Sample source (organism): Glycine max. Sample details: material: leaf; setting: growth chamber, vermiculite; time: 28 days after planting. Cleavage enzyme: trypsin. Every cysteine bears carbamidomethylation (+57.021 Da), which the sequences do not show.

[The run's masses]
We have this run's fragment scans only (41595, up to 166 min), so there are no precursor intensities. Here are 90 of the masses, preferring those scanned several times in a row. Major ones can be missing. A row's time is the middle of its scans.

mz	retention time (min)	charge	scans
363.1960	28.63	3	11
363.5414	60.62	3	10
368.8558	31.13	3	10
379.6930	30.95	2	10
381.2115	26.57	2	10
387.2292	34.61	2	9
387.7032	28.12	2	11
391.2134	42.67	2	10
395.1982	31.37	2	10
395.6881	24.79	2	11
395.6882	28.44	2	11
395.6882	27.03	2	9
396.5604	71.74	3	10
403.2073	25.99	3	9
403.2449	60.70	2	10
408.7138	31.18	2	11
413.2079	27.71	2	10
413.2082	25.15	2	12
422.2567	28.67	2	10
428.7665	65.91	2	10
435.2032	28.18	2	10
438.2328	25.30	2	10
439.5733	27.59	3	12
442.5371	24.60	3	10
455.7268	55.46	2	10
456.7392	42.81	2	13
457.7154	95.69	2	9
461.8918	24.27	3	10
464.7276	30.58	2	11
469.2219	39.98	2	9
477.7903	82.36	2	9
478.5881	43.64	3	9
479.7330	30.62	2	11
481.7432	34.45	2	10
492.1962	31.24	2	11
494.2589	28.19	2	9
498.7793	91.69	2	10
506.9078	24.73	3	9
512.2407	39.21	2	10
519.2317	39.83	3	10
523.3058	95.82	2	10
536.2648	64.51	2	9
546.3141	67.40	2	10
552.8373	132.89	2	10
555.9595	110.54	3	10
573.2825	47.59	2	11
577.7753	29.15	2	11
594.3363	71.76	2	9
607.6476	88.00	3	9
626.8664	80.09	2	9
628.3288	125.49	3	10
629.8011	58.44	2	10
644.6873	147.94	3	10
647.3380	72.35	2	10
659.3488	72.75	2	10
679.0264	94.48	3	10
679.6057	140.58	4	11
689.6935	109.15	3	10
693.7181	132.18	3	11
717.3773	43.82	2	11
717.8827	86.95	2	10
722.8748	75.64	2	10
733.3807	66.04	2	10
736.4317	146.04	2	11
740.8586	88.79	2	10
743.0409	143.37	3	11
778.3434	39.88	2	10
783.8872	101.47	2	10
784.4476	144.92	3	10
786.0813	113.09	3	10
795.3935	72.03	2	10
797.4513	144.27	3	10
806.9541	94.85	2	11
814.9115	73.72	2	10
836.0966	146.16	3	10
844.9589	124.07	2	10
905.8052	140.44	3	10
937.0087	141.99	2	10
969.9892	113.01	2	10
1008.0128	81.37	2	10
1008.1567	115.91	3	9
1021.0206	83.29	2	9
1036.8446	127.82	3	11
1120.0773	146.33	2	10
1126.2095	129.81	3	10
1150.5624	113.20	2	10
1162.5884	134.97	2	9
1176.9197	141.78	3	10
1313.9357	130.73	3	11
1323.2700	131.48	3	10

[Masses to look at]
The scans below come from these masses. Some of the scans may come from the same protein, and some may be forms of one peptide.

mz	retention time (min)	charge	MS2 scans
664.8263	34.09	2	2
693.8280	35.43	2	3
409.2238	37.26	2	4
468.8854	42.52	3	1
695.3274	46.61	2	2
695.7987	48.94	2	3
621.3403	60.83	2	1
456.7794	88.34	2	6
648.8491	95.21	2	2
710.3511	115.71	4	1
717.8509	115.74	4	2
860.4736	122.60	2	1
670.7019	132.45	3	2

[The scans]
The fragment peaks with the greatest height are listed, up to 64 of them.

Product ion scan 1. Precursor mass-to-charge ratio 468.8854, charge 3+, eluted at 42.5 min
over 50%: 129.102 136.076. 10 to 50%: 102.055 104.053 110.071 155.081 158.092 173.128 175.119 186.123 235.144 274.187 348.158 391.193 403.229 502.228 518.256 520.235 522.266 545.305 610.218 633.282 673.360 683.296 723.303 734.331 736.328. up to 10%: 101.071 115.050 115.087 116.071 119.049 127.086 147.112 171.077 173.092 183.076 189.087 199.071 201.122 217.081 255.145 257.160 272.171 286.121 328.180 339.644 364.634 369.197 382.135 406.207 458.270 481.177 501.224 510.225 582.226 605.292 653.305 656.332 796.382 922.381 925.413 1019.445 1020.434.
Explained peaks:
175.119: y1 +R
274.187: y2 +V
403.229: y3 +E
518.256: y4 +D
633.282: y5 +D
734.331: y6 +T
1019.445: y9 +PGM
510.225: y9++
158.092: y1-NH3
257.160: y2-NH3
183.076: b2-H2O
522.266: b6-H2O
653.305: b7-H2O
102.055: a1
173.092: a2
286.121: internal PGM
104.053: imm. M
Best hit: EAGKPGMTDDEVR - 99%
From: a variant or close relative of Phosphoribulokinase/uridine kinase domain-containing protein (LOC100806896, I1MCK5)
Looks chimeric with: GGNDHEIYESER (3+, m/z 469.20): b2 115.050, y3 391.193, b5 481.177, y4 520.235, b6 610.218, y5 683.296, b7 723.303, y6 796.382

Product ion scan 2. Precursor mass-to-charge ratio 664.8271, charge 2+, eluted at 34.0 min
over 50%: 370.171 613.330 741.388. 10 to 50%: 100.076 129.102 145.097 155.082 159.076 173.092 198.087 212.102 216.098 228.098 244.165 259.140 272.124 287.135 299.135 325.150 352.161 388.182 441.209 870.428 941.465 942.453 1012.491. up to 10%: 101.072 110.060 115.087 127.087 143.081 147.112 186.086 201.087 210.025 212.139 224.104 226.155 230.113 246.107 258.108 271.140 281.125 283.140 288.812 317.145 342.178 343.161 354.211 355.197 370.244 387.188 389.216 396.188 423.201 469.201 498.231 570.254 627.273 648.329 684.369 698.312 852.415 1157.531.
Explained peaks:
147.112: y1 +K
244.165: y2 +P
613.330: y6
684.369: y7 +A
741.388: y8 +G
870.428: y9 +E
941.465: y10 +A
173.092: b2 +AT
230.113: b3 +G
317.145: b4 +S
388.182: b5 +A
129.102: y1-H2O
226.155: y2-H2O
354.211: y3-H2O
355.197: y3-NH3
852.415: y9-H2O
155.082: b2-H2O
212.102: b3-H2O
299.135: b4-H2O
370.171: b5-H2O
441.209: b6-H2O
570.254: b7-H2O
627.273: b8-H2O
698.312: b9-H2O
145.097: a2
115.087: internal AA-CO
143.081: internal AA
159.076: internal TG
198.087: internal SQ-H2O
201.087: internal AE
216.098: internal SQ
228.098: internal TGS-H2O
246.107: internal TGS
258.108: internal AEG
272.124: internal AAE
283.140: internal GAPG
287.135: internal GSAA
101.072: imm. Q
Best hit: ATGSAAEGAPGSQPK - 99%
From: a variant or close relative of Clathrin light chain (LOC100813474, C6TG81)

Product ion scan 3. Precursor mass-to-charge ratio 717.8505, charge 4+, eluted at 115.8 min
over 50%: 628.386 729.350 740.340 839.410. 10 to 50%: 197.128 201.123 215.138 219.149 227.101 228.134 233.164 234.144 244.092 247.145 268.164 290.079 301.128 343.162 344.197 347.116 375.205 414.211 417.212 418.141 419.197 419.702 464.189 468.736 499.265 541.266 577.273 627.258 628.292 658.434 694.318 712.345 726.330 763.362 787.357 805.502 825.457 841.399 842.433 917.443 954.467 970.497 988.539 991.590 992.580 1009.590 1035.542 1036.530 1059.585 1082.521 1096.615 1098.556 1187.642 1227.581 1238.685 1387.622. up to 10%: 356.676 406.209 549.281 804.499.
Explained peaks:
234.144: y2 +SK
499.265: y4 +HQ
729.350: y6 +TE
842.433: y7 +I
970.497: y8 +Q
1098.556: y9 +Q
1227.581: y10 +E
1387.622: y11 +C
694.318: y11++
787.357: y12++ +W
917.443: y14++ +FL
414.211: b3 +IYH
577.273: b4 +Y
740.340: b5 +Y
839.410: b6 +V
468.736: b7++ +P
1035.542: b8 +V
344.197: y3-H2O
541.266: y9-NH3++
549.281: a4
712.345: a5
197.128: internal VP
215.138: internal IT
219.149: internal VF-CO
247.145: internal VF
290.079: internal CE
301.128: internal YH
347.116: internal WC
418.141: internal CEQ
464.189: internal YHY
627.258: internal YHYY
Best hit: IYHYYVPVFLWCEQQITEHQSK - 99%
From: a variant or close relative of Phosphoribulokinase/uridine kinase domain-containing protein (LOC100806896, I1MCK5)

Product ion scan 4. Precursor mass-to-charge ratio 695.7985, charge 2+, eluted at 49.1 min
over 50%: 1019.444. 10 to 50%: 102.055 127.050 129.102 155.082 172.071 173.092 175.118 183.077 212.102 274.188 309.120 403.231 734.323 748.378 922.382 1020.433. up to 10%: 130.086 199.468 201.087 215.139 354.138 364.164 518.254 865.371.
Explained peaks:
175.118: y1 +R
274.188: y2 +V
403.231: y3 +E
518.254: y4 +D
734.323: y6 +TD
865.371: y7 +M
922.382: y8 +G
1019.444: y9 +P
201.087: b2 +EA
183.077: b2-H2O
354.138: b4-H2O
102.055: a1
173.092: a2
155.082: internal PG
172.071: internal GN
212.102: internal NP
Best hit: EAGNPGMTDDEVR - 99%
From: Phosphoribulokinase/uridine kinase domain-containing protein (LOC100806896, I1MCK5)

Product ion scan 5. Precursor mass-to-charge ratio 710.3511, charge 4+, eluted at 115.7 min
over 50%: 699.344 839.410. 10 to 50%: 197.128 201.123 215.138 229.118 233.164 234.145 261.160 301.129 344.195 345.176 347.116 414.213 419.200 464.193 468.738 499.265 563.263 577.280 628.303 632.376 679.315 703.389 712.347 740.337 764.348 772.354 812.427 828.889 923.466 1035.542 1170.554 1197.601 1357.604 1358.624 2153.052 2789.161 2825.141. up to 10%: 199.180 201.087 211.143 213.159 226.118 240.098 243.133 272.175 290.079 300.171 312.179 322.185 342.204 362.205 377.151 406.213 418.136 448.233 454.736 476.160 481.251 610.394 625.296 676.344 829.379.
Explained peaks:
234.145: y2 +SK
362.205: y3 +Q
499.265: y4 +H
628.303: y5 +E
699.344: y6 +A
812.427: y7 +I
1197.601: y10 +EQQ
1357.604: y11 +C
679.315: y11++
772.354: y12++ +W
828.889: y13++ +L
414.213: b3 +IYH
577.280: b4 +Y
740.337: b5 +Y
839.410: b6 +V
468.738: b7++ +P
1035.542: b8 +V
1170.554: b18++
344.195: y3-H2O
345.176: y3-NH3
481.251: y4-H2O
923.466: y8-NH3
712.347: a5
197.128: internal VP
201.087: internal AE
233.164: internal FL-CO
261.160: internal FL
272.175: internal LW-CO
290.079: internal CE
300.171: internal LW
301.129: internal YH
347.116: internal WC
418.136: internal CEQ
464.193: internal YHY
476.160: internal WCE
563.263: internal HYYV
Best hit: IYHYYVPVFLWCEQQIAEHQSK - 99%
From: Phosphoribulokinase/uridine kinase domain-containing protein (LOC100806896, I1MCK5)

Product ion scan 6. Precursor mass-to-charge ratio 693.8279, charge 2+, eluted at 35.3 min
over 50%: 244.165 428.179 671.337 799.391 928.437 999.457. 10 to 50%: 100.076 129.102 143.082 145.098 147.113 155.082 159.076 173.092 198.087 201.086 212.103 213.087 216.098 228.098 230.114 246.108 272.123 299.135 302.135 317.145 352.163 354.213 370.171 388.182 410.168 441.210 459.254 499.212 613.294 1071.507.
Explained peaks:
147.113: y1 +K
244.165: y2 +P
459.254: y4 +SQ
671.337: y6 +PD
799.391: y8 +GA
928.437: y9 +E
173.092: b2 +AT
230.114: b3 +G
317.145: b4 +S
388.182: b5 +A
129.102: y1-H2O
354.213: y3-H2O
155.082: b2-H2O
212.103: b3-H2O
299.135: b4-H2O
370.171: b5-H2O
441.210: b6-H2O
145.098: a2
143.082: internal AA
159.076: internal TG
198.087: internal SQ-H2O
201.086: internal AE
213.087: internal PD
216.098: internal SQ
228.098: internal TGS-H2O
246.108: internal TGS
272.123: internal AAE
428.179: internal PDSQ
Best hit: ATGSAAEGAPDSQPK - 99%
From: Clathrin light chain (LOC100813474, C6TG81)

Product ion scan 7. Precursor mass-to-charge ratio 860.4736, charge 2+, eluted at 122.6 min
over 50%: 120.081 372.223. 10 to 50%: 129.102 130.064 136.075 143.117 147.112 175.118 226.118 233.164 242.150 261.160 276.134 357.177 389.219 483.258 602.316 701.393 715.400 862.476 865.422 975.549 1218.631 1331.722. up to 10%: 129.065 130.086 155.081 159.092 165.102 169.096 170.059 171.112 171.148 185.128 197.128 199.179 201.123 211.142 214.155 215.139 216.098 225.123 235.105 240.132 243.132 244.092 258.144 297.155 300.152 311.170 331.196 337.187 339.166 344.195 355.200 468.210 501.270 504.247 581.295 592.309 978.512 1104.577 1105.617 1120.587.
Explained peaks:
147.112: y1 +K
372.223: y3 +PQ
501.270: y4 +E
602.316: y5 +T
715.400: y6 +L
862.476: y7 +F
975.549: y8 +L
1104.577: y9 +E
1218.631: y10 +N
1331.722: y11 +L
261.160: b2 +LF
389.219: b3 +Q
129.102: y1-H2O
130.086: y1-NH3
258.144: y2-NH3
355.200: y3-NH3
483.258: y4-H2O
233.164: a2
197.128: internal LT-H2O
215.139: internal LT
216.098: internal NE-CO
225.123: internal EL-H2O
226.118: internal PQ
243.132: internal EL
244.092: internal NE
276.134: internal FQ
504.247: internal NELF
120.081: imm. F
Best hit: LFQLNELFLTEPQK - 99%
From: a variant or close relative of Phosphoribulokinase/uridine kinase domain-containing protein (LOC100806896, I1MCK5)
Looks chimeric with: GLADLEAALCLCTAIK (2+, m/z 859.95): b2 171.112, b3 242.150, b4 357.177, y5 592.309, y7 865.422, y8 978.512, y10 1120.587

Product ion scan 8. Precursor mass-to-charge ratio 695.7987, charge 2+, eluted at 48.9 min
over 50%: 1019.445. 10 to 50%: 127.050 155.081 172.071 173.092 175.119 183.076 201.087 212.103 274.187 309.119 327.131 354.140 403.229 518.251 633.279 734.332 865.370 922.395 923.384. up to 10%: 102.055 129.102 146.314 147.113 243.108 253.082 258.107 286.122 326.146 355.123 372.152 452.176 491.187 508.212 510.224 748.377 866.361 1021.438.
Same precursor as scan 4 and at about the same time. Recurring here: scan 4's y1, y2, y3, y4, y6, y7, y8 and y9.
Explained peaks:
175.119: y1 +R
274.187: y2 +V
403.229: y3 +E
518.251: y4 +D
633.279: y5 +D
734.332: y6 +T
865.370: y7 +M
922.395: y8 +G
1019.445: y9 +P
510.224: y9++
201.087: b2 +EA
258.107: b3 +G
372.152: b4 +N
183.076: b2-H2O
354.140: b4-H2O
355.123: b4-NH3
452.176: b5-NH3
508.212: b6-H2O
102.055: a1
173.092: a2
155.081: internal PG
172.071: internal GN
212.103: internal NP
243.108: internal AGN
286.122: internal PGM
326.146: internal GNPG
Best hit: EAGNPGMTDDEVR - 99%
From: Phosphoribulokinase/uridine kinase domain-containing protein (LOC100806896, I1MCK5)

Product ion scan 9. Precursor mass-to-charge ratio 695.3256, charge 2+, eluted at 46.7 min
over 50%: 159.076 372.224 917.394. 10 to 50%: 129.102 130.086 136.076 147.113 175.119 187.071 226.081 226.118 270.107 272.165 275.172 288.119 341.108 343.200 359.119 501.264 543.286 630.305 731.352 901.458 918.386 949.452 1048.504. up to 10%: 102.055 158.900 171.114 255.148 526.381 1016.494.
Explained peaks:
147.113: y1 +K
275.172: y2 +Q
372.224: y3 +P
501.264: y4 +E
630.305: y5 +E
731.352: y6 +T
901.458: y8 +GL
187.071: b2 +DA
288.119: b3 +T
129.102: y1-H2O
130.086: y1-NH3
270.107: b3-H2O
159.076: a2
171.114: internal GL
226.118: internal PQ
102.055: imm. E
Best hit: DATSNGLTEEPQK - 99%
From: Clathrin light chain (LOC100813474, C6TG81)

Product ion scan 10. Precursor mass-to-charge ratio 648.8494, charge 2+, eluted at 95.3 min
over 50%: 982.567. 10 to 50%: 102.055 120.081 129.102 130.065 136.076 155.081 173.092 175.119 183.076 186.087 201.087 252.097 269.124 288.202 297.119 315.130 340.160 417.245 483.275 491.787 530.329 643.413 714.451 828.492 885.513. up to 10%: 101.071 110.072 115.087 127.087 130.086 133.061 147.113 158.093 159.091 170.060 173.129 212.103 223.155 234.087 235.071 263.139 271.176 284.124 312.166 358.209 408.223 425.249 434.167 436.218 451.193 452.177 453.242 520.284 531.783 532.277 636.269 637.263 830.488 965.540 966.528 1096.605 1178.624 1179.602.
Explained peaks:
175.119: y1 +R
288.202: y2 +L
417.245: y3 +E
530.329: y4 +L
643.413: y5 +L
714.451: y6 +A
828.492: y7 +N
885.513: y8 +G
982.567: y9 +P
491.787: y9++
1096.605: y10 +N
201.087: b2 +EA
315.130: b3 +N
158.093: y1-NH3
271.176: y2-NH3
965.540: y9-NH3
483.275: y9-NH3++
183.076: b2-H2O
297.119: b3-H2O
451.193: b5-H2O
452.177: b5-NH3
636.269: b7-H2O
102.055: a1
173.092: a2
127.087: internal PG-CO
155.081: internal PG
186.087: internal AN
212.103: internal NP
269.124: internal NPG
340.160: internal ANPG
453.242: internal PGNAL
Best hit: EANPGNALLELR - 99%
From: Phosphoribulokinase/uridine kinase domain-containing protein (LOC100806896, I1MCK5)

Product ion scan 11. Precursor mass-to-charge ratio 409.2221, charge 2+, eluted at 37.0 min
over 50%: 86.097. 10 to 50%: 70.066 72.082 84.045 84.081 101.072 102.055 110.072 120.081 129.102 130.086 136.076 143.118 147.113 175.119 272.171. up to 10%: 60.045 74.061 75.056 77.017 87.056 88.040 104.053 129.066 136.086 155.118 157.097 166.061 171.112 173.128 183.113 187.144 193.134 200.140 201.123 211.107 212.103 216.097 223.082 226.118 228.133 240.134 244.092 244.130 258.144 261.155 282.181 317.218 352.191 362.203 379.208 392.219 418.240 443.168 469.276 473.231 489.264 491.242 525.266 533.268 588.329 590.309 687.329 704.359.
Explained peaks:
147.113: y1 +K
261.155: y2 +N
362.203: y3 +T
491.242: y4 +E
590.309: y5 +V
704.359: y6 +N
228.133: b2 +LN
129.102: y1-H2O
130.086: y1-NH3
244.130: y2-NH3
473.231: y4-H2O
687.329: y6-NH3
211.107: b2-NH3
200.140: a2
72.082: imm. V
74.061: imm. T
84.045: imm. E-H2O
84.081: imm. K-NH3
86.097: imm. L/I
87.056: imm. N
102.055: imm. E
Best hit: LNVETNK - 90%
From: Clathrin light chain (LOC100813474, C6TG81)

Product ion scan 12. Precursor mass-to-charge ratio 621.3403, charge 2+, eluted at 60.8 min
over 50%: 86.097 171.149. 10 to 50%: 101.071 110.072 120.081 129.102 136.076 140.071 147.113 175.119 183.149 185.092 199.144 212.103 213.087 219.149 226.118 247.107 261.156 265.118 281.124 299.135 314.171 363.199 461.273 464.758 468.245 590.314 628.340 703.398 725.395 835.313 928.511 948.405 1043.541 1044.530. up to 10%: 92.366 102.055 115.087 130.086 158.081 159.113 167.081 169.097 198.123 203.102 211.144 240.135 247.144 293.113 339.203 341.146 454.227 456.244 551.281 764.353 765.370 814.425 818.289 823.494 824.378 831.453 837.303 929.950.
Explained peaks:
147.113: y1 +K
261.156: y2 +N
461.273: y4 +TV
590.314: y5 +E
703.398: y6 +L
831.453: y7 +Q
928.511: y8 +P
464.758: y8++
1043.541: y9 +D
199.144: b2 +VV
314.171: b3 +D
129.102: y1-H2O
130.086: y1-NH3
814.425: y7-NH3
456.244: y8-NH3++
171.149: a2
185.092: internal DP-CO
198.123: internal PQ-CO
213.087: internal DP
226.118: internal PQ
339.203: internal PQL
341.146: internal DPQ
454.227: internal DPQL
468.245: internal PQLE
86.097: imm. L/I
101.071: imm. Q
102.055: imm. E
Best hit: VVDPQLETVNK - 99%
From: Phosphoribulokinase/uridine kinase domain-containing protein (LOC100806896, I1MCK5)

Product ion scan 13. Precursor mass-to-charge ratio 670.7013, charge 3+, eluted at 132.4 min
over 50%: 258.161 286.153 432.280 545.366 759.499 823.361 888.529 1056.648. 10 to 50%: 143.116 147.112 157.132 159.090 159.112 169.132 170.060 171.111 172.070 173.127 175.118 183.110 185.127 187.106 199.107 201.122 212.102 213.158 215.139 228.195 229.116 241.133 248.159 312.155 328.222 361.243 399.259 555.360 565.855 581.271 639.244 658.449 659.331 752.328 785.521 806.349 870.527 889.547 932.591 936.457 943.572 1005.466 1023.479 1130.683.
Explained peaks:
147.112: y1 +K
248.159: y2 +T
361.243: y3 +L
432.280: y4 +A
545.366: y5 +L
658.449: y6 +L
759.499: y7 +T
888.529: y8 +E
172.070: b2 +GN
639.244: b7
752.328: b8 +L
823.361: b9 +A
936.457: b10 +L
1023.479: b11 +S
870.527: y8-H2O
806.349: b9-NH3
1005.466: b11-H2O
157.132: internal LA-CO
159.112: internal SV-CO
173.127: internal LS-CO
183.110: internal LS-H2O
185.127: internal LA
187.106: internal SV
201.122: internal LS
215.139: internal TL
229.116: internal DL
328.222: internal TLL
399.259: internal TLLA
Best hit: GNAGSHDLALSVETLLALTK - 99%
From: Phosphoribulokinase/uridine kinase domain-containing protein (LOC100806896, I1MCK5)

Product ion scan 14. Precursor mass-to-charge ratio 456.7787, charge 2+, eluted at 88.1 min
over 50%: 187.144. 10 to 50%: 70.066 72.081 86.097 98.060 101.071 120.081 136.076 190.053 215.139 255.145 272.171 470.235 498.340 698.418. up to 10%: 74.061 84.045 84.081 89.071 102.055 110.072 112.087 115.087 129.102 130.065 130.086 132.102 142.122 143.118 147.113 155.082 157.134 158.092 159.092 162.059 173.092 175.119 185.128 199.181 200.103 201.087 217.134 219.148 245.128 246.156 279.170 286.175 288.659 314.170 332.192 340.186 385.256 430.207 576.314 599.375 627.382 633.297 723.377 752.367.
Explained peaks:
175.119: y1 +R
272.171: y2 +P
385.256: y3 +I
498.340: y4 +L
627.382: y5 +E
698.418: y6 +A
215.139: b2 +TI
286.175: b3 +A
158.092: y1-NH3
255.145: y2-NH3
74.061: a1
187.144: a2
157.134: internal IA-CO
173.092: internal AE-CO
185.128: internal IA
201.087: internal AE
314.170: internal IAE
70.066: imm. P
84.045: imm. E-H2O
86.097: imm. L/I
102.055: imm. E
112.087: imm. R-NH3
Best hit: TIAELIPR - 98%
From: Clathrin light chain (LOC100813474, C6TG81)

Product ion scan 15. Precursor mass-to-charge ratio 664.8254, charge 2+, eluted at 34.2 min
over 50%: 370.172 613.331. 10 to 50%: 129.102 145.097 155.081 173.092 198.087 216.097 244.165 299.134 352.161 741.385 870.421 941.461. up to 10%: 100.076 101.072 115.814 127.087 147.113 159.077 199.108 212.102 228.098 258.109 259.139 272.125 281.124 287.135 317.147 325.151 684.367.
The same precursor as scan 2 and at about the same time. Shared peaks include that scan's b2, b4, y1, y2, y6, y7, y8 and y10.
Explained peaks:
147.113: y1 +K
244.165: y2 +P
613.331: y6
684.367: y7 +A
741.385: y8 +G
941.461: y10 +AE
173.092: b2 +AT
317.147: b4 +GS
129.102: y1-H2O
155.081: b2-H2O
212.102: b3-H2O
299.134: b4-H2O
370.172: b5-H2O
145.097: a2
159.077: internal TG
198.087: internal SQ-H2O
216.097: internal SQ
258.109: internal AEG
272.125: internal AAE
287.135: internal GSAA
101.072: imm. Q
Best hit: ATGSAAEGAPGSQPK - 99%
From: a variant or close relative of Clathrin light chain (LOC100813474, C6TG81)

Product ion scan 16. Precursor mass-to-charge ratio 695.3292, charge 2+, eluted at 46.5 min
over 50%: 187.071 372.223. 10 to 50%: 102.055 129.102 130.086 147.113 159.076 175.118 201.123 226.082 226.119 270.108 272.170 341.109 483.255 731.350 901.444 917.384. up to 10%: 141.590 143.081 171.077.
Same precursor as scan 9 and at about the same time. The peaks in common include that scan's b2, y1, y3 and y6.
Explained peaks:
147.113: y1 +K
372.223: y3 +PQ
731.350: y6 +TEE
187.071: b2 +DA
129.102: y1-H2O
130.086: y1-NH3
483.255: y4-H2O
270.108: b3-H2O
159.076: a2
226.119: internal PQ
102.055: imm. E
Best hit: DATSNGLTEEPQK - 90%
From: Clathrin light chain (LOC100813474, C6TG81)

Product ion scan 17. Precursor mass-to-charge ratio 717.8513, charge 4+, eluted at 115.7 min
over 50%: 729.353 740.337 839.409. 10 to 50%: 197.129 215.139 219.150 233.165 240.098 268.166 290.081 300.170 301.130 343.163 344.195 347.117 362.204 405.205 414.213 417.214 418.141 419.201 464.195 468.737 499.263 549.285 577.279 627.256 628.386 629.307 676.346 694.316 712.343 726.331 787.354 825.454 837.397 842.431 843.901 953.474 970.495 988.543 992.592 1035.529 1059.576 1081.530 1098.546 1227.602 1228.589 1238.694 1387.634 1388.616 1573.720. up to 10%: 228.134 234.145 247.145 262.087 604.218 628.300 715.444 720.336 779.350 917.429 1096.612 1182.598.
The same precursor as scan 3 and at about the same time. Shared peaks include scan 3's y7, y8, y9, y10, y11, y11++, y12++ and y14++.
Explained peaks:
234.145: y2 +SK
362.204: y3 +Q
499.263: y4 +H
628.300: y5 +E
729.353: y6 +T
842.431: y7 +I
970.495: y8 +Q
1098.546: y9 +Q
1227.602: y10 +E
1387.634: y11 +C
694.316: y11++
1573.720: y12 +W
787.354: y12++
843.901: y13++ +L
917.429: y14++ +F
414.213: b3 +IYH
577.279: b4 +Y
740.337: b5 +Y
839.409: b6 +V
468.737: b7++ +P
1035.529: b8 +V
1182.598: b9 +F
344.195: y3-H2O
953.474: y8-NH3
1081.530: y9-NH3
549.285: a4
712.343: a5
197.129: internal VP
215.139: internal IT
219.150: internal VF-CO
247.145: internal VF
262.087: internal CE-CO
290.081: internal CE
300.170: internal LW
301.130: internal YH
347.117: internal WC
418.141: internal CEQ
464.195: internal YHY
604.218: internal WCEQ
627.256: internal YHYY
Best hit: IYHYYVPVFLWCEQQITEHQSK - 99%
From: a variant or close relative of Phosphoribulokinase/uridine kinase domain-containing protein (LOC100806896, I1MCK5)

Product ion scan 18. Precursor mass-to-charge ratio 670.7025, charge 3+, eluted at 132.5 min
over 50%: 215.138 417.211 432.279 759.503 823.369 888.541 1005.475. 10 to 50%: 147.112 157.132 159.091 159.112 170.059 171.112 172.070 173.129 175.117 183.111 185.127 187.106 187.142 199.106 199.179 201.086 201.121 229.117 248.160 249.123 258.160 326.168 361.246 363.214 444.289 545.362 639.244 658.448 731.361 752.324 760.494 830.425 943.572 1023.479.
Same precursor as scan 13 and at about the same time. Recurring here: scan 13's y1, y2, y3, y4, y5, y6, y7 and y8.
Explained peaks:
147.112: y1 +K
248.160: y2 +T
361.246: y3 +L
432.279: y4 +A
545.362: y5 +L
658.448: y6 +L
759.503: y7 +T
888.541: y8 +E
172.070: b2 +GN
639.244: b7
752.324: b8 +L
823.369: b9 +A
1023.479: b11 +LS
1005.475: b11-H2O
157.132: internal LA-CO
159.112: internal SV-CO
173.129: internal LS-CO
183.111: internal LS-H2O
185.127: internal LA
187.106: internal SV
187.142: internal TL-CO
201.121: internal LS
215.138: internal TL
229.117: internal DL
Best hit: GNAGSHDLALSVETLLALTK - 99%
From: Phosphoribulokinase/uridine kinase domain-containing protein (LOC100806896, I1MCK5)

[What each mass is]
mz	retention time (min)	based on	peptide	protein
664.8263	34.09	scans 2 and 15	ATGSAAEGAPGSQPK	a variant or close relative of Clathrin light chain (C6TG81)
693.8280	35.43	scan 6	ATGSAAEGAPDSQPK	Clathrin light chain (C6TG81)
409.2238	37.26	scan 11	LNVETNK	Clathrin light chain (C6TG81)
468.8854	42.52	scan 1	EAGKPGMTDDEVR	a variant or close relative of Phosphoribulokinase/uridine kinase domain-containing protein (I1MCK5)
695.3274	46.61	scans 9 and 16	DATSNGLTEEPQK	Clathrin light chain (C6TG81)
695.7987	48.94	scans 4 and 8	EAGNPGMTDDEVR	Phosphoribulokinase/uridine kinase domain-containing protein (I1MCK5)
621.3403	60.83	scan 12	VVDPQLETVNK	Phosphoribulokinase/uridine kinase domain-containing protein (I1MCK5)
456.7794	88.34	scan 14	TIAELIPR	Clathrin light chain (C6TG81)
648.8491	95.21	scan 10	EANPGNALLELR	Phosphoribulokinase/uridine kinase domain-containing protein (I1MCK5)
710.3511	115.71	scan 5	IYHYYVPVFLWCEQQIAEHQSK	Phosphoribulokinase/uridine kinase domain-containing protein (I1MCK5)
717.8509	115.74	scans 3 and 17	IYHYYVPVFLWCEQQITEHQSK	a variant or close relative of Phosphoribulokinase/uridine kinase domain-containing protein (I1MCK5)
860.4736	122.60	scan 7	LFQLNELFLTEPQK	a variant or close relative of Phosphoribulokinase/uridine kinase domain-containing protein (I1MCK5)
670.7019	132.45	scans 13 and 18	GNAGSHDLALSVETLLALTK	Phosphoribulokinase/uridine kinase domain-containing protein (I1MCK5)

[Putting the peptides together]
- Scans 1, 3, 4, 5, 7, 8, 10, 12, 13, 17 and 18: 8 peptides of Phosphoribulokinase/uridine kinase domain-containing protein (LOC100806896, I1MCK5) or of its close relatives.
- Scans 2, 6, 9, 11, 14, 15 and 16: 5 peptides of Clathrin light chain (LOC100813474, C6TG81) or of its close relatives.